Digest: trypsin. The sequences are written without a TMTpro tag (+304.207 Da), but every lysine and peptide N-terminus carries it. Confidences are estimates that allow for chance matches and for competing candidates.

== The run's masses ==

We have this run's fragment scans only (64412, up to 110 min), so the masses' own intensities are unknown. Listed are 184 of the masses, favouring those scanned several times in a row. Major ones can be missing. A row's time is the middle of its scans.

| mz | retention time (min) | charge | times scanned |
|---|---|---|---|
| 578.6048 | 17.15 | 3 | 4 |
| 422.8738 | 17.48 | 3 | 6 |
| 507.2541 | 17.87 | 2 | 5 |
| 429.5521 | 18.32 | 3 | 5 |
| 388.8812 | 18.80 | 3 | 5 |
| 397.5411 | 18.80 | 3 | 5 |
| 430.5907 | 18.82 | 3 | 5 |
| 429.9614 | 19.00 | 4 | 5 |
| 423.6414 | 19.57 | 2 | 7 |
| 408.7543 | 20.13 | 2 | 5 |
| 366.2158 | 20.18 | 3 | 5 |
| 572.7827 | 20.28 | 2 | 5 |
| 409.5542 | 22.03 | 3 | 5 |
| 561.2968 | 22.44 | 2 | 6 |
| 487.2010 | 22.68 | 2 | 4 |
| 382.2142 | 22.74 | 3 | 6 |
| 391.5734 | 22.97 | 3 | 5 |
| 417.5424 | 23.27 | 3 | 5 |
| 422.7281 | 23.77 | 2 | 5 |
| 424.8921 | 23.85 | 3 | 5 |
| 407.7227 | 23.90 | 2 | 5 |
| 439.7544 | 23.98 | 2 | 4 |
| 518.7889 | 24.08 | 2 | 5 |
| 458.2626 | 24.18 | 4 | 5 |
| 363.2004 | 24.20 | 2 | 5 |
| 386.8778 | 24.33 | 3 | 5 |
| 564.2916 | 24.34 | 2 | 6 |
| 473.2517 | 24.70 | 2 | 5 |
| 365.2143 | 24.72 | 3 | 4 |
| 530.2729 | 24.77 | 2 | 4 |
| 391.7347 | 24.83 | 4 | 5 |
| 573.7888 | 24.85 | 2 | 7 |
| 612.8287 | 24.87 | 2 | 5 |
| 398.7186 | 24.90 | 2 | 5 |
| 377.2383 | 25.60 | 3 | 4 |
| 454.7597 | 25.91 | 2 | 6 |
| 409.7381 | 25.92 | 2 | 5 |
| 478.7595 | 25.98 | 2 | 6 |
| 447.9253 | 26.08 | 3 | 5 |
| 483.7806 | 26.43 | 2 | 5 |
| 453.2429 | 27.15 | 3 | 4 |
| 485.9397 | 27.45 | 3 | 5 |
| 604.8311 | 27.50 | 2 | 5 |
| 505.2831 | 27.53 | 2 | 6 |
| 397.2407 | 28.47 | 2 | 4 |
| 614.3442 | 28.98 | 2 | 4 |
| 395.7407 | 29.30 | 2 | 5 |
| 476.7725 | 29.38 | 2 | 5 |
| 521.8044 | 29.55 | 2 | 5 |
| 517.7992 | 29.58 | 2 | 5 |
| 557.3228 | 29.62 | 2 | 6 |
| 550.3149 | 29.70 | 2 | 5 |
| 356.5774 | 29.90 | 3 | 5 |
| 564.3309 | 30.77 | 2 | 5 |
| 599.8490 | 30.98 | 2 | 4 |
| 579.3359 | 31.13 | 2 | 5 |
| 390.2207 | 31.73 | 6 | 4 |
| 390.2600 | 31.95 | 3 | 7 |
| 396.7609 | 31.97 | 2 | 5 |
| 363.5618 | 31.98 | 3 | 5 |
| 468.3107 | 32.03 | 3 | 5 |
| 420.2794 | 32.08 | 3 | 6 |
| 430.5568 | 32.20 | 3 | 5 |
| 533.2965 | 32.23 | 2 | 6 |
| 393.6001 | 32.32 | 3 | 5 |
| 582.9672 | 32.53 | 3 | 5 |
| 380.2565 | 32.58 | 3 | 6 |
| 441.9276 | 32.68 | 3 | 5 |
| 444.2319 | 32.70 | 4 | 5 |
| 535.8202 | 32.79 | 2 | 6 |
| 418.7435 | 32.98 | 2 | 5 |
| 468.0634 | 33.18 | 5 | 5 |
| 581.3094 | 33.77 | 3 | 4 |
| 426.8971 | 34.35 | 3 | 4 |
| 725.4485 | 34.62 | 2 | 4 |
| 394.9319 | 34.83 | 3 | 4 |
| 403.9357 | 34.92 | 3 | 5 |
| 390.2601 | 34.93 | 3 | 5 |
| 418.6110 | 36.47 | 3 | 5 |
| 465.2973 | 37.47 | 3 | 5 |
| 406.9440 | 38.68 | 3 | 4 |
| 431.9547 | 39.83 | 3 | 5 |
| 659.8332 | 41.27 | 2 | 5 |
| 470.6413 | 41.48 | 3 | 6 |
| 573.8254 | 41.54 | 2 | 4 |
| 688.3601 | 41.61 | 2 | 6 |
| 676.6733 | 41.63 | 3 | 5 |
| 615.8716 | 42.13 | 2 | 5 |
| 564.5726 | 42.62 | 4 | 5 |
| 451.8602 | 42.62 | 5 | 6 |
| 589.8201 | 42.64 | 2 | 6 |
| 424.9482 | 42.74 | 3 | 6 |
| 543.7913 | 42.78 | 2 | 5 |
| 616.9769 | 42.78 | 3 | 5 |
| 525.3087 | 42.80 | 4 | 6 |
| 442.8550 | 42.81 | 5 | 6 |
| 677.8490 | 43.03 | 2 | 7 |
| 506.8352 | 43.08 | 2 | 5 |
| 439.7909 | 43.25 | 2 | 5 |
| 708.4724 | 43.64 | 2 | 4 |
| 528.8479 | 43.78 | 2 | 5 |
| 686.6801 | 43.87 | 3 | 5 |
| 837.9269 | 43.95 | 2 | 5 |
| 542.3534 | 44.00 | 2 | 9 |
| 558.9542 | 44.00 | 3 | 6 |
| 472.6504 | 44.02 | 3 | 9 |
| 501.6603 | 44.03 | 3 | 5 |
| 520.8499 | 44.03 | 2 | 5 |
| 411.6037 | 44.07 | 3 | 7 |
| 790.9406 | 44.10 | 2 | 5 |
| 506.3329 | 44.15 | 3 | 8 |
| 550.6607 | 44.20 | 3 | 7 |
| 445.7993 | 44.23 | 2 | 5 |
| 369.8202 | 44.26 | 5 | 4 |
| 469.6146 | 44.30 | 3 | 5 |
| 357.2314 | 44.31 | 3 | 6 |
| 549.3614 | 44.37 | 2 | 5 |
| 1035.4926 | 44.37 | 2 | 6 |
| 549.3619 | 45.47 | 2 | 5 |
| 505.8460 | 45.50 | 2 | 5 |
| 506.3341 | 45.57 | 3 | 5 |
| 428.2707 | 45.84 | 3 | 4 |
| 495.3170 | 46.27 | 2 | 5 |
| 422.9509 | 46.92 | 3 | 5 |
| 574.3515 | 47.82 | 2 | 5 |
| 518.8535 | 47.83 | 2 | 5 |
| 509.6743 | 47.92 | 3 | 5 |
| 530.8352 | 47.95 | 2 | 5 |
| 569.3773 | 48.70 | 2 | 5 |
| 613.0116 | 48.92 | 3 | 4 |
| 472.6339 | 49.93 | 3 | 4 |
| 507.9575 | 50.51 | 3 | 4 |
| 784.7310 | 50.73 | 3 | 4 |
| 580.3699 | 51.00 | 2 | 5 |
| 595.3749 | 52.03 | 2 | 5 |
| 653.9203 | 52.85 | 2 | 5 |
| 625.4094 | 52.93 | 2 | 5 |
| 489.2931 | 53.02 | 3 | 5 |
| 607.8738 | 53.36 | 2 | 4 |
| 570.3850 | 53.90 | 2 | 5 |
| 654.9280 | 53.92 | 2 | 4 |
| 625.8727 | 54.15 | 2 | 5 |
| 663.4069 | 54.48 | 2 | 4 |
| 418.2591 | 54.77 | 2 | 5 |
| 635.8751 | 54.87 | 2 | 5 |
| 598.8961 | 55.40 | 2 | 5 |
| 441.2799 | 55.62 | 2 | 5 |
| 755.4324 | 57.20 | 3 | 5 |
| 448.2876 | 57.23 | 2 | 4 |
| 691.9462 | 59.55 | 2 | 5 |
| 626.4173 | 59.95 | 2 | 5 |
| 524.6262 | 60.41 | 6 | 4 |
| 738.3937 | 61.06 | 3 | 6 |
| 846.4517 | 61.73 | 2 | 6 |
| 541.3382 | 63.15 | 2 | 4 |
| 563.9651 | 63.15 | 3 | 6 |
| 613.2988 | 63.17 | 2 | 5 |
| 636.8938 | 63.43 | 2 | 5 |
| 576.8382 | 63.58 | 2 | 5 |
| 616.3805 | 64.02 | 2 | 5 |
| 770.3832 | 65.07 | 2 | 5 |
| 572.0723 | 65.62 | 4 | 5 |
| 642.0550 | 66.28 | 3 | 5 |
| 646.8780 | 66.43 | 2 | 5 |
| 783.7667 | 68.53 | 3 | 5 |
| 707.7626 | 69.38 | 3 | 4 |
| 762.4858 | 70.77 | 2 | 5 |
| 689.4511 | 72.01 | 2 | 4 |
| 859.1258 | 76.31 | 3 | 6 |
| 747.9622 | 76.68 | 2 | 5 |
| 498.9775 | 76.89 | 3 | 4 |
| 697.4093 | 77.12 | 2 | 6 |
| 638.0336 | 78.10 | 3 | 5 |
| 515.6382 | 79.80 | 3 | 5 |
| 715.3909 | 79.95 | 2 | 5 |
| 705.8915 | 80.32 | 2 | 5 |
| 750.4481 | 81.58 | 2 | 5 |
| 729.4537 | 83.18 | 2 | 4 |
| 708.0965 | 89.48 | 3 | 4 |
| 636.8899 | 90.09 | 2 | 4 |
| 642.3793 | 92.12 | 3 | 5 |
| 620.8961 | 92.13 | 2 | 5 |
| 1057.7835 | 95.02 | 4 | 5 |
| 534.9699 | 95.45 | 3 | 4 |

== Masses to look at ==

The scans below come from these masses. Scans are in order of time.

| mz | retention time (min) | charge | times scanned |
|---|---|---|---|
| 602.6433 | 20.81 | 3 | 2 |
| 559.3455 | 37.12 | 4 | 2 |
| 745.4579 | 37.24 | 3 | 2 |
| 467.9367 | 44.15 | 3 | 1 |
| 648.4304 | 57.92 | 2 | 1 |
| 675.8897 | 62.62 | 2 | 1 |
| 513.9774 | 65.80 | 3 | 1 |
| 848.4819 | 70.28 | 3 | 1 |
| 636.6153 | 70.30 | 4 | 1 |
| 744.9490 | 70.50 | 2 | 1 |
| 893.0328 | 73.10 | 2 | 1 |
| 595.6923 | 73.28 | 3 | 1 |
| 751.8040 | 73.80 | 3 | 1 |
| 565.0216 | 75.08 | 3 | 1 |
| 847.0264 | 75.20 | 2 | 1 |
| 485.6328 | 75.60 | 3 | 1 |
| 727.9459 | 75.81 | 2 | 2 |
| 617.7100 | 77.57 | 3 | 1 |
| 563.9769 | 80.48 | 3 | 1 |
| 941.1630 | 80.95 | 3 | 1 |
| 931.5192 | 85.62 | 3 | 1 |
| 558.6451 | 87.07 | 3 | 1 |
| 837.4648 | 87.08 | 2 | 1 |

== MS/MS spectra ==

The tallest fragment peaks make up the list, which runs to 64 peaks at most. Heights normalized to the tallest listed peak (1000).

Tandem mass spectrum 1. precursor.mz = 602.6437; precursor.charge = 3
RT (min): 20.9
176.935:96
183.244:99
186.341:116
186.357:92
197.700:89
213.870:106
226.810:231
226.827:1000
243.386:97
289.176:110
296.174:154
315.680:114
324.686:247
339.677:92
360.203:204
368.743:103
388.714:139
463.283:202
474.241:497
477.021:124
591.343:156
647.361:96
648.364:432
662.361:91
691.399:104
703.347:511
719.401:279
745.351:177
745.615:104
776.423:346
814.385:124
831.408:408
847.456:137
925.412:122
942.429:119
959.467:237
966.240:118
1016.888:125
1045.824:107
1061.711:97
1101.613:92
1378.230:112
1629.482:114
Fragment ions: -
Leading candidate: none found

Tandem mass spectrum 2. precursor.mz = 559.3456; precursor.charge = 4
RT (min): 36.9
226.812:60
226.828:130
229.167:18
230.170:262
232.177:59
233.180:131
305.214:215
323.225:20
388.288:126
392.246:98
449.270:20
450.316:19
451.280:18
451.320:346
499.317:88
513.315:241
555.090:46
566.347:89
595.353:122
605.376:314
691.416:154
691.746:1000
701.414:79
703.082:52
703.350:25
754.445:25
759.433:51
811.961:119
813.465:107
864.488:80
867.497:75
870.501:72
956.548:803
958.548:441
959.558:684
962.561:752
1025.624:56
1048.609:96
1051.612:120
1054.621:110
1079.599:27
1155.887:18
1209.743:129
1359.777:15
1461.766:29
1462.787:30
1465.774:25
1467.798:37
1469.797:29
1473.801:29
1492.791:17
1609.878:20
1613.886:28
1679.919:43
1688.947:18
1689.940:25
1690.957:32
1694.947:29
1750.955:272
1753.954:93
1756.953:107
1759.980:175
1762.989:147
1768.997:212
Fragment ions: 451.320 -> y(1), 605.376 -> y(5)^2, 513.315 -> b(5)^2, 305.214 -> tag ion, 1209.743 -> y(5), 595.353 -> b(9)^3, 392.246 -> b(1), 566.347 -> y(2), 1025.624 -> b(5), 555.090 -> prec-17^4, 449.270 -> b(2)
Leading candidate: SGSGKPNKDK - confident, 99%

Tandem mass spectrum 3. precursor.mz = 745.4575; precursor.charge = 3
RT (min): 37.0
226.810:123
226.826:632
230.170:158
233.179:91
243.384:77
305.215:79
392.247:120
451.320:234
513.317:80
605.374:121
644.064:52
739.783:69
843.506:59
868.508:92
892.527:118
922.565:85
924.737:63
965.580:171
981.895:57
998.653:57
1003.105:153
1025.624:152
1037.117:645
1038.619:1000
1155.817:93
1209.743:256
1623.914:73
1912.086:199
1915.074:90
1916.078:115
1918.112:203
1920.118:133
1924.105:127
Same neutral mass as scan 2, at another charge and at about the same time. Recurring here: that scan's b(1), b(5), b(5)^2, y(1), y(5) and y(5)^2.
Fragment ions: 1209.743 -> y(5), 451.320 -> y(1), 1025.624 -> b(5), 605.374 -> y(5)^2, 392.247 -> b(1), 892.527 -> b(9)^2, 513.317 -> b(5)^2, 305.215 -> tag ion, 739.783 -> prec-17^3, 998.653 -> y(3)
Leading candidate: SGSGKPNKDK - probable, 90%

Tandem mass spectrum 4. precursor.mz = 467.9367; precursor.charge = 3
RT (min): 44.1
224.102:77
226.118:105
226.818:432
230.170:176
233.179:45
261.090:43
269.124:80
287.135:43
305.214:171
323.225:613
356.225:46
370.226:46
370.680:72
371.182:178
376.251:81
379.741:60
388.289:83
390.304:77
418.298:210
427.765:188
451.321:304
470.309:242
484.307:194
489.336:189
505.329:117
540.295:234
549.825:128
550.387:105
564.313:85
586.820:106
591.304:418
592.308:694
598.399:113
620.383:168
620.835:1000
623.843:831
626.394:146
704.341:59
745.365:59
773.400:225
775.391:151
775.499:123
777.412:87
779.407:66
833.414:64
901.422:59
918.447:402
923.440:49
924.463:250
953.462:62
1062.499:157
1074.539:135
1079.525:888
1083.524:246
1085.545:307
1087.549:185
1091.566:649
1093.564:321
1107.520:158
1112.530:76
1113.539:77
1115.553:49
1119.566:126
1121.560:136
Fragment ions: -
Leading candidate: no peptide assigned

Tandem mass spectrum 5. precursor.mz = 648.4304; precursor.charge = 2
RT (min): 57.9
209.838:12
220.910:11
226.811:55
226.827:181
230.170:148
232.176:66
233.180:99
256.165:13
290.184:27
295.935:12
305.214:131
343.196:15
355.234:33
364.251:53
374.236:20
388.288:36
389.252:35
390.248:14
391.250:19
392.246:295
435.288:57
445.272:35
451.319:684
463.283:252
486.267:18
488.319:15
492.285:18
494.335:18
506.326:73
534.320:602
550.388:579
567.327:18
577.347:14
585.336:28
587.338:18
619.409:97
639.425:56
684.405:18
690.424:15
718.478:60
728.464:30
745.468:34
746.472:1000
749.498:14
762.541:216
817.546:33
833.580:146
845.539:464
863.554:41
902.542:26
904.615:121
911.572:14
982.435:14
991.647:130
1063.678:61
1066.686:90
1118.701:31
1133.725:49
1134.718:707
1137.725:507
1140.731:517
Fragment ions: 746.472 -> b(5), 451.319 -> y(1), 534.320 -> b(3), 550.388 -> y(2), 845.539 -> b(6), 392.246 -> b(1), 463.283 -> b(2), 762.541 -> y(4), 833.580 -> y(5), 305.214 -> tag ion, 904.615 -> y(6), 506.326 -> a(3), 718.478 -> a(5), 435.288 -> a(2), 639.425 -> prec-18^2, 364.251 -> a(1), 445.272 -> b(2)-18, 355.234 -> int(AALV), 817.546 -> a(6), 728.464 -> b(5)-18, 256.165 -> int(AAL)
Leading candidate: SAALVVK - confident, 98%

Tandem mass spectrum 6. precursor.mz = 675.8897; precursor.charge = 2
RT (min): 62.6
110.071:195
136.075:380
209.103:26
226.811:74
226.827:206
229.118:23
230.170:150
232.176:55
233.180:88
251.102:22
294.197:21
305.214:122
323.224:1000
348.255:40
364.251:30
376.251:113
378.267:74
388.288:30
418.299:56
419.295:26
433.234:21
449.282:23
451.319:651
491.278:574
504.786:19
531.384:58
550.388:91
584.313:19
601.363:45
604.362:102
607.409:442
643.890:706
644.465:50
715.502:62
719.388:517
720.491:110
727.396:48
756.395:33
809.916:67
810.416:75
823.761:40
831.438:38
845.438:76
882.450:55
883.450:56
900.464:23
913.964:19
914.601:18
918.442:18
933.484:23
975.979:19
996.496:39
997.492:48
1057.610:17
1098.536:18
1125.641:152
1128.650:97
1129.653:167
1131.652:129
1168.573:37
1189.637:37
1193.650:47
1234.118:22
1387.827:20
Fragment ions: 643.890 -> prec-64^2, 305.214 -> tag ion, 715.502 -> b(4), 531.384 -> b(2), 418.299 -> b(1), 644.465 -> b(3), 756.395 -> y(7)-64, 933.484 -> y(8), 914.601 -> b(6)
Leading candidate: LILAAQM[+15.9949]DR - probable, 90%

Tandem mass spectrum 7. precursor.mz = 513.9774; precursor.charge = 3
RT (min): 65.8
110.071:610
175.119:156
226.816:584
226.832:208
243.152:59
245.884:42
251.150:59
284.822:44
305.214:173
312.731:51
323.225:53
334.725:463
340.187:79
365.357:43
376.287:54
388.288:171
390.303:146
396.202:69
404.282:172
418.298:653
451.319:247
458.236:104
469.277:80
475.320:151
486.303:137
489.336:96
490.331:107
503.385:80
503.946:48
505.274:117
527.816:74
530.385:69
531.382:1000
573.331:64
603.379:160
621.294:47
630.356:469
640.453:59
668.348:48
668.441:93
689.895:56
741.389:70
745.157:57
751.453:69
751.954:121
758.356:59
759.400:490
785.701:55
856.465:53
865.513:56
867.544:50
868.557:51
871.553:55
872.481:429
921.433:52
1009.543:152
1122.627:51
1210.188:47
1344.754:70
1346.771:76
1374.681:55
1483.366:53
Fragment ions: 531.382 -> b(2), 418.298 -> b(1), 110.071 -> Imm-H, 759.400 -> y(7), 630.356 -> y(6), 334.725 -> b(3)^2, 872.481 -> y(8), 305.214 -> tag ion, 175.119 -> y(1), 1009.543 -> y(9), 390.303 -> a(1), 486.303 -> y(4), 505.274 -> y(9)^2, 668.441 -> b(3), 469.277 -> y(4)-17, 503.385 -> a(2), 527.816 -> b(7)^2, 741.389 -> y(7)-18, 573.331 -> y(5), 251.150 -> int(IH), 1122.627 -> y(10)
Leading candidate: IIHLEGSPLTR - probable, 85%; alternatively LIHLEGSPLTR - unlikely, 15%
Mass alone cannot separate the I and L versions.

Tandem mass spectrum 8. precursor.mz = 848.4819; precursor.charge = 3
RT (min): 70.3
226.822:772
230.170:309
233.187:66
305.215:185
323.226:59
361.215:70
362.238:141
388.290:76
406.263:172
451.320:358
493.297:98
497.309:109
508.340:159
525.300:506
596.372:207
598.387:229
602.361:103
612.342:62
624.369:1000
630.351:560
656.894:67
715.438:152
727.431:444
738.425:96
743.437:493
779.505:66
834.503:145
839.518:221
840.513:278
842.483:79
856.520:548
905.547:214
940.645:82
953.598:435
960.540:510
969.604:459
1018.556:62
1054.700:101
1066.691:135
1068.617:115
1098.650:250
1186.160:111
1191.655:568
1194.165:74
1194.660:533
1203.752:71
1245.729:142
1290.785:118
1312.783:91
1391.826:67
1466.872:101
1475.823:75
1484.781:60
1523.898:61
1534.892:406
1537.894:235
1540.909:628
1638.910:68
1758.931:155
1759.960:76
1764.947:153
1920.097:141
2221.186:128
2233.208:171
Fragment ions: 624.369 -> b(3), 960.540 -> y(11)^2, 525.300 -> b(2), 451.320 -> y(1), 905.547 -> b(6), 596.372 -> a(3), 305.215 -> tag ion, 508.340 -> y(2), 834.503 -> b(5), 362.238 -> b(1), 1920.097 -> y(11), 1068.617 -> b(7), 497.309 -> a(2), 1054.700 -> y(4), 738.425 -> y(7)^2, 1312.783 -> y(6), 940.645 -> y(3), 842.483 -> prec-18^3, 1475.823 -> y(7), 1638.910 -> y(8), 656.894 -> y(6)^2, 1018.556 -> b(12)^2
Leading candidate: GYVPLAYYEENKGK - confident, 99%

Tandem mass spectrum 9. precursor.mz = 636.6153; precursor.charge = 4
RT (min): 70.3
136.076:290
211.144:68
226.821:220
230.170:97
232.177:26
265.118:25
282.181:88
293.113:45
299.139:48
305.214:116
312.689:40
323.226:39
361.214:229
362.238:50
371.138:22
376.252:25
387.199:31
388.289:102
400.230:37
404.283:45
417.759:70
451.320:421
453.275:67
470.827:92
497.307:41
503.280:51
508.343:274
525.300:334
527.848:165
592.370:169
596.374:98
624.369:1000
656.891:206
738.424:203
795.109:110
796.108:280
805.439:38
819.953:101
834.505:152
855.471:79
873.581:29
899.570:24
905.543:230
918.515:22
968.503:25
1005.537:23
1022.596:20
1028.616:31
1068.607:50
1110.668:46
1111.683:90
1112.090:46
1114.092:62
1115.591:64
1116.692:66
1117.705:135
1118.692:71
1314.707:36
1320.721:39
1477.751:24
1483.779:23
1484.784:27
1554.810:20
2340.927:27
The same neutral mass as scan 8, at another charge and at about the same time. Recurring here: that scan's b(3), b(5), b(6), b(7), y(1), y(2), y(6)^2 and y(7)^2.
Fragment ions: 624.369 -> b(3), 451.320 -> y(1), 525.300 -> b(2), 136.076 -> Imm-Y, 508.343 -> y(2), 905.543 -> b(6), 656.891 -> y(6)^2, 738.424 -> y(7)^2, 592.370 -> y(5)^2, 527.848 -> y(4)^2, 834.505 -> b(5), 305.214 -> tag ion, 819.953 -> y(8)^2, 596.374 -> a(3), 470.827 -> y(3)^2, 282.181 -> int(PLA), 855.471 -> y(9)^2, 211.144 -> int(PL), 362.238 -> b(1), 1068.607 -> b(7), 293.113 -> int(YE), 497.307 -> a(2), 805.439 -> int(EENK), 265.118 -> int(YE-28)
Leading candidate: GYVPLAYYEENKGK - confident, 99%

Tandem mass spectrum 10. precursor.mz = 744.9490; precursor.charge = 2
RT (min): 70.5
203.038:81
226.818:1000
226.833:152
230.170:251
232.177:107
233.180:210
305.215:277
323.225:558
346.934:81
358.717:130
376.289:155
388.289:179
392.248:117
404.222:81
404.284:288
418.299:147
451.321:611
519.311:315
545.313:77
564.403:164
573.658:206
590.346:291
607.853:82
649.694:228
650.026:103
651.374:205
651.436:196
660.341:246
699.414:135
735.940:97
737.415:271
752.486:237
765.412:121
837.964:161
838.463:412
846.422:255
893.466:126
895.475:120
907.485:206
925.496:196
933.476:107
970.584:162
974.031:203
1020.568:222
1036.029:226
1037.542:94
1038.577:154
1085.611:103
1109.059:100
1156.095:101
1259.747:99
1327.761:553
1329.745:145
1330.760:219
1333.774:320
Fragment ions: 451.321 -> y(1), 838.463 -> b(5), 519.311 -> b(2), 590.346 -> b(3), 404.284 -> b(1), 305.215 -> tag ion, 737.415 -> b(4), 752.486 -> y(4), 1020.568 -> b(7)-18, 907.485 -> b(6)-18, 651.436 -> y(3), 925.496 -> b(6), 564.403 -> y(2), 970.584 -> y(6), 376.289 -> a(1), 1038.577 -> b(7), 1085.611 -> y(7), 735.940 -> prec-18^2
Leading candidate: VDAFTSIK - confident, 99%

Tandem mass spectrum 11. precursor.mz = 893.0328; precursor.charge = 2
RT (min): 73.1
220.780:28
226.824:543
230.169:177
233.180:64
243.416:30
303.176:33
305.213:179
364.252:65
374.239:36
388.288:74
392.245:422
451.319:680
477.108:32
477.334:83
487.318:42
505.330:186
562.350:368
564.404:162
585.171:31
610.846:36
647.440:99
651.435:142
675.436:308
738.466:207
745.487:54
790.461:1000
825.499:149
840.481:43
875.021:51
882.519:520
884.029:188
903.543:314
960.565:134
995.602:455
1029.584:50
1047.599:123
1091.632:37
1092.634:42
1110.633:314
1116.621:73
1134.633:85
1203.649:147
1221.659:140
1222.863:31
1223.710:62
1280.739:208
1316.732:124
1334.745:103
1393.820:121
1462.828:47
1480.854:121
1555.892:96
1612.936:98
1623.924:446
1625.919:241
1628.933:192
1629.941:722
Fragment ions: 790.461 -> b(5), 451.319 -> y(1), 882.519 -> y(6), 995.602 -> y(7), 392.245 -> b(1), 562.350 -> b(3), 1110.633 -> y(8), 903.543 -> b(6), 675.436 -> b(4), 1280.739 -> y(10), 738.466 -> y(4), 884.029 -> prec-18^2, 505.330 -> b(2), 305.213 -> tag ion, 564.404 -> y(2), 825.499 -> y(5), 1203.649 -> b(10)-18, 651.435 -> y(3), 1221.659 -> b(10), 960.565 -> b(7), 1316.732 -> b(11)-18, 1047.599 -> b(8), 1393.820 -> y(11), 1334.745 -> b(11), 647.440 -> a(4), 1134.633 -> b(9), 477.334 -> a(2), 1116.621 -> b(9)-18, 364.252 -> a(1), 1223.710 -> y(9), 1029.584 -> b(8)-18, 487.318 -> b(2)-18
Leading candidate: SLGIDIGSSSIK - confident, 99%

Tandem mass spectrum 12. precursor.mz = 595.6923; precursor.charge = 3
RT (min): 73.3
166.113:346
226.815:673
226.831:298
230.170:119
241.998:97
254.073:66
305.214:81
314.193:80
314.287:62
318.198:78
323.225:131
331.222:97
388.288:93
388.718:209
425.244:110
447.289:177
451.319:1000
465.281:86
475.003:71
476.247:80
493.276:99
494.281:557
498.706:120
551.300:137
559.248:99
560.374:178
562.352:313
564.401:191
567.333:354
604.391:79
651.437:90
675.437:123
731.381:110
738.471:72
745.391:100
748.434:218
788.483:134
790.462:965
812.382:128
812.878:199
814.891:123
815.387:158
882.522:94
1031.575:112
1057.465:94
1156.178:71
Same neutral mass as scan 11, in a different charge state and at about the same time. Shared peaks include that scan's b(3), b(4), b(5), y(1), y(2), y(3), y(4) and y(6).
Fragment ions: 451.319 -> y(1), 790.462 -> b(5), 562.352 -> b(3), 564.401 -> y(2), 675.437 -> b(4), 882.522 -> y(6), 651.437 -> y(3), 465.281 -> y(11)^3, 305.214 -> tag ion, 738.471 -> y(4)
Leading candidate: SLGIDIGSSSIK - confident, 99%

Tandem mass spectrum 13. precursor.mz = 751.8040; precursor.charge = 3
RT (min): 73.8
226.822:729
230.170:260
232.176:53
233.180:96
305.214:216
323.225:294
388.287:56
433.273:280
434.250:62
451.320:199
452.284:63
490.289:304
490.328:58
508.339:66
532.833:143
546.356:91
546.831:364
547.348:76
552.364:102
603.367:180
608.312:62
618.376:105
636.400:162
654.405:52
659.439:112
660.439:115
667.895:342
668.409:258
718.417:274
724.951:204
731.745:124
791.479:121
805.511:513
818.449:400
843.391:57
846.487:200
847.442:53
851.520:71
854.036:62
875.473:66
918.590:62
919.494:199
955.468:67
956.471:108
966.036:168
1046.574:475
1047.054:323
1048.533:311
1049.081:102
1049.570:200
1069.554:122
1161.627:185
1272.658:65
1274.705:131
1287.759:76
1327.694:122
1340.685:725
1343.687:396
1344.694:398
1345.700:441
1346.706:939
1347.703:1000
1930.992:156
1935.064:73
Fragment ions: 805.511 -> y(5), 668.409 -> b(7)^2, 305.214 -> tag ion, 724.951 -> b(8)^2, 846.487 -> b(5), 451.320 -> y(1), 618.376 -> b(3), 552.364 -> y(2), 547.348 -> b(2), 851.520 -> b(11)^2, 918.590 -> y(6), 854.036 -> y(11)^2, 434.250 -> b(1)
Leading candidate: Q[+0.9840]LALDGKLPGVTK - likely, 65%; alternatively something unlisted - unlikely, 35%

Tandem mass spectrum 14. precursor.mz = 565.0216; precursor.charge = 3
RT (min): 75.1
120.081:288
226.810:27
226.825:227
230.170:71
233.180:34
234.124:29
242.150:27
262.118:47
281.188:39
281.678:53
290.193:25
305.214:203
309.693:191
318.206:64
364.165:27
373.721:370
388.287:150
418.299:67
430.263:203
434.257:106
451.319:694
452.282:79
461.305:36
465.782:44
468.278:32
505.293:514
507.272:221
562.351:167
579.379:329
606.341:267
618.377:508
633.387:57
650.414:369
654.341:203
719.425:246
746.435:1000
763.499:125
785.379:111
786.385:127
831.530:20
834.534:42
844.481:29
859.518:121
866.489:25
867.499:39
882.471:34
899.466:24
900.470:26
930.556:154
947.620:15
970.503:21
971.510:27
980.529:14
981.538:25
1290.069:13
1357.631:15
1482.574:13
Fragment ions: 746.435 -> b(4), 451.319 -> y(1), 505.293 -> b(2), 618.377 -> b(3), 650.414 -> y(3), 579.379 -> y(2), 305.214 -> tag ion, 562.351 -> y(2)-17, 930.556 -> b(6), 763.499 -> y(4), 859.518 -> b(5), 434.257 -> b(1), 633.387 -> y(3)-17, 281.678 -> y(2)-17^2, 834.534 -> y(5), 242.150 -> int(LQ), 290.193 -> y(2)^2, 831.530 -> a(5), 947.620 -> y(6)
Leading candidate: EALQLALAQK - confident, 99%

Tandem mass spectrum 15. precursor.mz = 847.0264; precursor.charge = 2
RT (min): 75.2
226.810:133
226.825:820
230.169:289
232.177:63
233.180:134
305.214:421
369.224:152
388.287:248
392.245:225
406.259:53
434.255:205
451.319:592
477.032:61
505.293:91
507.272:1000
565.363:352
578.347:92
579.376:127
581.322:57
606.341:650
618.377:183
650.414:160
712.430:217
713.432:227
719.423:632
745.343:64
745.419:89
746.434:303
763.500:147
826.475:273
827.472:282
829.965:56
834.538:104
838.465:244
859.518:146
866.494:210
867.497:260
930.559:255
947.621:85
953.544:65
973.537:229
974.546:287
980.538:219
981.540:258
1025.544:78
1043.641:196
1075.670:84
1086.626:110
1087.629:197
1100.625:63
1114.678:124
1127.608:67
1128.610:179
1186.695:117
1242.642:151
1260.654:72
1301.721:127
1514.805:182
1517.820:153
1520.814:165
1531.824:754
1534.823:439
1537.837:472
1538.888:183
The same neutral mass as scan 14, at another charge and at about the same time. The peaks in common include scan 14's b(5), b(6), y(1), y(2), y(3), y(4), y(5) and y(6).
Fragment ions: 451.319 -> y(1), 305.214 -> tag ion, 746.434 -> b(4), 930.559 -> b(6), 434.255 -> b(1), 1043.641 -> b(7), 618.377 -> b(3), 650.414 -> y(3), 763.500 -> y(4), 859.518 -> b(5), 579.376 -> y(2), 1114.678 -> b(8), 834.538 -> y(5), 505.293 -> b(2), 947.621 -> y(6), 1075.670 -> y(7), 406.259 -> a(1)
Leading candidate: EALQLALAQK - confident, 99%
Likely also present: SDVLFNFNK (2+, m/z 846.48): 507.272 -> b(2), 565.363 -> y(2), 606.341 -> b(3), 712.430 -> y(3), 719.423 -> b(4), 826.475 -> y(4), 866.494 -> b(5), 973.537 -> y(5), 980.538 -> b(6), 1086.626 -> y(6), 1127.608 -> b(7)

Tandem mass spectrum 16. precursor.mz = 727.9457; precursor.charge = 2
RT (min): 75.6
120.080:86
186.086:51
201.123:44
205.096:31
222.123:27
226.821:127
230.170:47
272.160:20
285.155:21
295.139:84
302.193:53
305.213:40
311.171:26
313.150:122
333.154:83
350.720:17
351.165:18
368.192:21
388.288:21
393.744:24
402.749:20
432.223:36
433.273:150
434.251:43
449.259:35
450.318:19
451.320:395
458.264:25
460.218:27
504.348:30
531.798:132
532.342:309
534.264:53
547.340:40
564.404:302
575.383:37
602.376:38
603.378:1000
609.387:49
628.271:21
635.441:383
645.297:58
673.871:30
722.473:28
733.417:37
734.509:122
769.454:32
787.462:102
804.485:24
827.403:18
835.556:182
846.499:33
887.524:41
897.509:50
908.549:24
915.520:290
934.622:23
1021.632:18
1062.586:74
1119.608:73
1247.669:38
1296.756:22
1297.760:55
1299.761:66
Fragment ions: 451.320 -> y(1), 609.387 -> y(3), 434.251 -> b(1), 547.340 -> b(2), 305.213 -> tag ion, 733.417 -> b(3), 846.499 -> b(4), 722.473 -> y(4), 908.549 -> y(5), 1021.632 -> y(6)
Leading candidate: ELWLTGK - probable, 90%
Likely also present: QVAPSQFGQVTVALK (3+, m/z 727.77): 532.342 -> b(2), 564.404 -> y(2), 603.378 -> b(3), 635.441 -> y(3), 734.509 -> y(4), 787.462 -> b(5), 835.556 -> y(5), 915.520 -> b(6), 934.622 -> y(6), 1062.586 -> b(7), 1119.608 -> b(8), 1247.669 -> b(9)

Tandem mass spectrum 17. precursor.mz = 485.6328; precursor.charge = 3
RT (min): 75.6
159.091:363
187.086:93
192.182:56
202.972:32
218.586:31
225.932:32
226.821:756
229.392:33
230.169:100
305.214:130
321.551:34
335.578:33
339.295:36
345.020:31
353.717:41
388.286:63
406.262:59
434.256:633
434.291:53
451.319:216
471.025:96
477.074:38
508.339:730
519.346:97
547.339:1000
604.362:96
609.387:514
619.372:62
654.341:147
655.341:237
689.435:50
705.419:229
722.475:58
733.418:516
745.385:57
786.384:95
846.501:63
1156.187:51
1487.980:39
Same neutral mass as scan 16, at another charge and at about the same time. Shared peaks include that scan's b(1), b(2), b(3), b(4), y(1), y(3) and y(4).
Fragment ions: 547.339 -> b(2), 508.339 -> y(2), 434.256 -> b(1), 733.418 -> b(3), 609.387 -> y(3), 159.091 -> Imm-W, 705.419 -> a(3), 451.319 -> y(1), 305.214 -> tag ion, 519.346 -> a(2), 846.501 -> b(4), 406.262 -> a(1), 722.475 -> y(4), 434.291 -> y(1)-17
Leading candidate: ELWLTGK - confident, 99%

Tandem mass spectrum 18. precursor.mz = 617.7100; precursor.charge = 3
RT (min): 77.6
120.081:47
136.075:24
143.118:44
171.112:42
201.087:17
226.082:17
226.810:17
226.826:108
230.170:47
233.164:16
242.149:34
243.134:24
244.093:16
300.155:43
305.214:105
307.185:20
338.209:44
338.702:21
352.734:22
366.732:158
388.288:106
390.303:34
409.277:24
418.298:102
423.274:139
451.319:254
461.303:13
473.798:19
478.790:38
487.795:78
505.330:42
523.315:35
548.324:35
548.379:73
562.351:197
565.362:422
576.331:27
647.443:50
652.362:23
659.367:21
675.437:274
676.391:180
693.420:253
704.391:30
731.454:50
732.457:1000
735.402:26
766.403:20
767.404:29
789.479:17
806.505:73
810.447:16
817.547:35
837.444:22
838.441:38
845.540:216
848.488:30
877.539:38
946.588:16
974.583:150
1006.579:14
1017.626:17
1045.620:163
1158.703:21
Fragment ions: 732.457 -> b(5), 565.362 -> y(2), 675.437 -> b(4), 451.319 -> y(1), 693.420 -> y(3), 845.540 -> b(6), 562.351 -> b(3), 676.391 -> y(3)-17, 1045.620 -> b(8), 974.583 -> b(7), 305.214 -> tag ion, 418.298 -> b(1), 806.505 -> y(4), 647.443 -> a(4), 143.118 -> int(GI-28), 300.155 -> int(GIE), 171.112 -> int(GI), 505.330 -> b(2), 877.539 -> y(5), 817.547 -> a(6), 390.303 -> a(1), 242.149 -> int(LQ), 243.134 -> int(IE), 338.702 -> y(3)-17^2, 1158.703 -> b(9), 789.479 -> y(4)-17, 201.087 -> int(EA), 1017.626 -> a(8), 946.588 -> a(7), 1006.579 -> y(6)
Leading candidate: ISGIGIEALQNK - confident, 99%

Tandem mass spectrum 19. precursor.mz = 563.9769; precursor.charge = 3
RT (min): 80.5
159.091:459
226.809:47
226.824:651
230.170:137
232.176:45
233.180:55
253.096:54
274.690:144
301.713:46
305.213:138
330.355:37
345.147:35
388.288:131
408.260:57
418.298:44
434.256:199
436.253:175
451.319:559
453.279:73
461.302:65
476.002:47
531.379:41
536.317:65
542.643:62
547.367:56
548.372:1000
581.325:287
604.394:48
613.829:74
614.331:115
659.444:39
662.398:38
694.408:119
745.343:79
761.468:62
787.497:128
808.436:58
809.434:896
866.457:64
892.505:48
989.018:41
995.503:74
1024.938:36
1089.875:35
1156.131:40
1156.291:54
Fragment ions: 548.372 -> y(2), 809.434 -> b(4), 451.319 -> y(1), 159.091 -> Imm-W, 581.325 -> b(2), 434.256 -> b(1), 274.690 -> y(2)^2, 305.213 -> tag ion, 694.408 -> b(3), 542.643 -> prec-64^3
Leading candidate: EFLDWM[+15.9949]PK - confident, 99%

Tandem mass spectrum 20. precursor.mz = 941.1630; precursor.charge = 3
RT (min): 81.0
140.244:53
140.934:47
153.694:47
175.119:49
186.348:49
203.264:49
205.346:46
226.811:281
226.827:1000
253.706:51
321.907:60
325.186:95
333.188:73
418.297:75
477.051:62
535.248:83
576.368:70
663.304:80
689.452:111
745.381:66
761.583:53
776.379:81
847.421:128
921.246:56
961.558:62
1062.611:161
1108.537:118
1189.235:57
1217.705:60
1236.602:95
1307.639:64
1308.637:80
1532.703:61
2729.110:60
Fragment ions: 1062.611 -> b(8), 847.421 -> y(8), 1108.537 -> y(10), 689.452 -> b(4), 325.186 -> int(PLN), 1236.602 -> y(11), 535.248 -> y(5), 776.379 -> y(7), 1308.637 -> y(12) M+1, 663.304 -> y(6), 418.297 -> b(1), 333.188 -> y(3), 576.368 -> b(3), 1307.639 -> y(12), 961.558 -> b(7), 1532.703 -> y(14)-17, 175.119 -> y(1)
Leading candidate: LGTLTGNTPLNQAQNFALQSDSAR - confident, 99%

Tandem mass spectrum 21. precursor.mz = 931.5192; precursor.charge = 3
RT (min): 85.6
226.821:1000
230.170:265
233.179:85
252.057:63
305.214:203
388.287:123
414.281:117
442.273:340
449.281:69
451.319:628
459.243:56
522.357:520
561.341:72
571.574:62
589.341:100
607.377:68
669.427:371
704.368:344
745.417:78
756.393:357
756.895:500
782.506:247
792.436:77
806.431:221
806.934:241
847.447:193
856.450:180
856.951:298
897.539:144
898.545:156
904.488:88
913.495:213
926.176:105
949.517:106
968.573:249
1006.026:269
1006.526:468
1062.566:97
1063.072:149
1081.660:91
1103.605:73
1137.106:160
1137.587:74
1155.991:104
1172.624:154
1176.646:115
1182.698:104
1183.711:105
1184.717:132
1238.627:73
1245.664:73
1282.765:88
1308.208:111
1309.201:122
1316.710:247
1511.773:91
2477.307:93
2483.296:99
Fragment ions: 451.319 -> y(1), 522.357 -> y(2), 756.895 -> b(7)^2 M+1, 1006.526 -> b(12)^2 M+1, 669.427 -> y(3), 756.393 -> b(7)^2, 704.368 -> b(3), 442.273 -> b(1), 856.951 -> b(9)^2 M+1, 1006.026 -> b(12)^2, 968.573 -> y(6), 782.506 -> y(4), 305.214 -> tag ion, 847.447 -> b(9)-18^2, 856.450 -> b(9)^2, 898.545 -> y(5) M+1, 1063.072 -> b(13)^2 M+1, 897.539 -> y(5), 1184.717 -> y(8) M+2, 414.281 -> a(1), 1183.711 -> y(8) M+1, 1182.698 -> y(8), 589.341 -> b(2), 1062.566 -> b(13)^2, 1081.660 -> y(7), 1511.773 -> b(7), 904.488 -> b(10)-17^2, 561.341 -> a(2)
Leading candidate: HFDEMKDVTIADLFAK - confident, 99%

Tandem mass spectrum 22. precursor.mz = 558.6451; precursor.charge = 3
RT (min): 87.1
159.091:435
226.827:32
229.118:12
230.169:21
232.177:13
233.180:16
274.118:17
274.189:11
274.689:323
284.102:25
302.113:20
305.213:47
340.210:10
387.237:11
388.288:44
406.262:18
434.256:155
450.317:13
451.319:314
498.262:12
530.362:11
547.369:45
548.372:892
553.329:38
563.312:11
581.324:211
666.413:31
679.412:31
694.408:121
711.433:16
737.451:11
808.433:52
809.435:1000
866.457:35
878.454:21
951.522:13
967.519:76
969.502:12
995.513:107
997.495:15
Relative to scan 19, the neutral mass is about 16.00 Da lighter. Shared peaks include that scan's b(1), b(2), b(3), b(4), y(1), y(2) and y(2)^2.
Fragment ions: 809.435 -> b(4), 548.372 -> y(2), 159.091 -> Imm-W, 274.689 -> y(2)^2, 451.319 -> y(1), 581.324 -> b(2), 434.256 -> b(1), 694.408 -> b(3), 995.513 -> b(5), 967.519 -> a(5), 305.213 -> tag ion, 553.329 -> a(2), 679.412 -> y(3), 666.413 -> a(3), 302.113 -> int(DW), 406.262 -> a(1), 274.118 -> int(DW-28), 229.118 -> int(LD), 530.362 -> y(2)-18, 563.312 -> b(2)-18, 340.210 -> y(3)^2
Leading candidate: EFLDWMPK - confident, 99%

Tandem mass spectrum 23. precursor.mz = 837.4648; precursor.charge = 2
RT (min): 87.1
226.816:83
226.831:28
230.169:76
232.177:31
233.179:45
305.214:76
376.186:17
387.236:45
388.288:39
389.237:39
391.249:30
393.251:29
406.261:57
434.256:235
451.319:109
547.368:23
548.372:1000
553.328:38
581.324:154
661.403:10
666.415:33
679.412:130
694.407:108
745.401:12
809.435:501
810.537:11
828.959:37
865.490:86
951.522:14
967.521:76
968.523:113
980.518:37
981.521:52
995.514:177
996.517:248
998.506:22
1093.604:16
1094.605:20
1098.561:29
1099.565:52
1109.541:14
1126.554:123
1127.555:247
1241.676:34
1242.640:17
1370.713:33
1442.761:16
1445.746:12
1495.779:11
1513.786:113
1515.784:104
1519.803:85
Same neutral mass as scan 22, at another charge and at about the same time. Recurring here: scan 22's b(1), b(2), b(3), b(4), b(5), y(1), y(2) and y(3).
Fragment ions: 548.372 -> y(2), 809.435 -> b(4), 434.256 -> b(1), 995.514 -> b(5), 581.324 -> b(2), 679.412 -> y(3), 1126.554 -> b(6), 451.319 -> y(1), 694.407 -> b(3), 865.490 -> y(4), 967.521 -> a(5), 305.214 -> tag ion, 406.261 -> a(1), 553.328 -> a(2), 980.518 -> y(5), 666.415 -> a(3), 1098.561 -> a(6), 1094.605 -> y(6) M+1, 376.186 -> int(FLD), 1093.604 -> y(6), 661.403 -> y(3)-18
Leading candidate: EFLDWMPK - confident, 99%

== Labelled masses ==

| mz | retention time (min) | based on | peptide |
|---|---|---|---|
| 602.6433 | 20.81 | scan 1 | unassigned |
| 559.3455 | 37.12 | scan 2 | SGSGKPNKDK |
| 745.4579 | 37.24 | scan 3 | SGSGKPNKDK |
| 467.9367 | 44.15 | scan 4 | unassigned |
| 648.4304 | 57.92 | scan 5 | SAALVVK |
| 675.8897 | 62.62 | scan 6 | LILAAQM[+15.9949]DR |
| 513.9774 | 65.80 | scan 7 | IIHLEGSPLTR |
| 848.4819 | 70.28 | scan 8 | GYVPLAYYEENKGK |
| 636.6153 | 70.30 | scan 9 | GYVPLAYYEENKGK |
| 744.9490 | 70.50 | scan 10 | VDAFTSIK |
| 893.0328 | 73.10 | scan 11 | SLGIDIGSSSIK |
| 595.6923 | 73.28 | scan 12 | SLGIDIGSSSIK |
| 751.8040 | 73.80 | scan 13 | Q[+0.9840]LALDGKLPGVTK (uncertain) |
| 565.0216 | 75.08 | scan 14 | EALQLALAQK |
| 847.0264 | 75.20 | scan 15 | EALQLALAQK |
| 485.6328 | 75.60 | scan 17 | ELWLTGK |
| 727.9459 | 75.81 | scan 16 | ELWLTGK |
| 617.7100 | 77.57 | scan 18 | ISGIGIEALQNK |
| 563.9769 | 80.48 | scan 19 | EFLDWM[+15.9949]PK |
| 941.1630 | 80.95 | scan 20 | LGTLTGNTPLNQAQNFALQSDSAR |
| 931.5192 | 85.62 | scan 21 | HFDEMKDVTIADLFAK |
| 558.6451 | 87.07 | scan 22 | EFLDWMPK |
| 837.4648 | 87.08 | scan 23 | EFLDWMPK |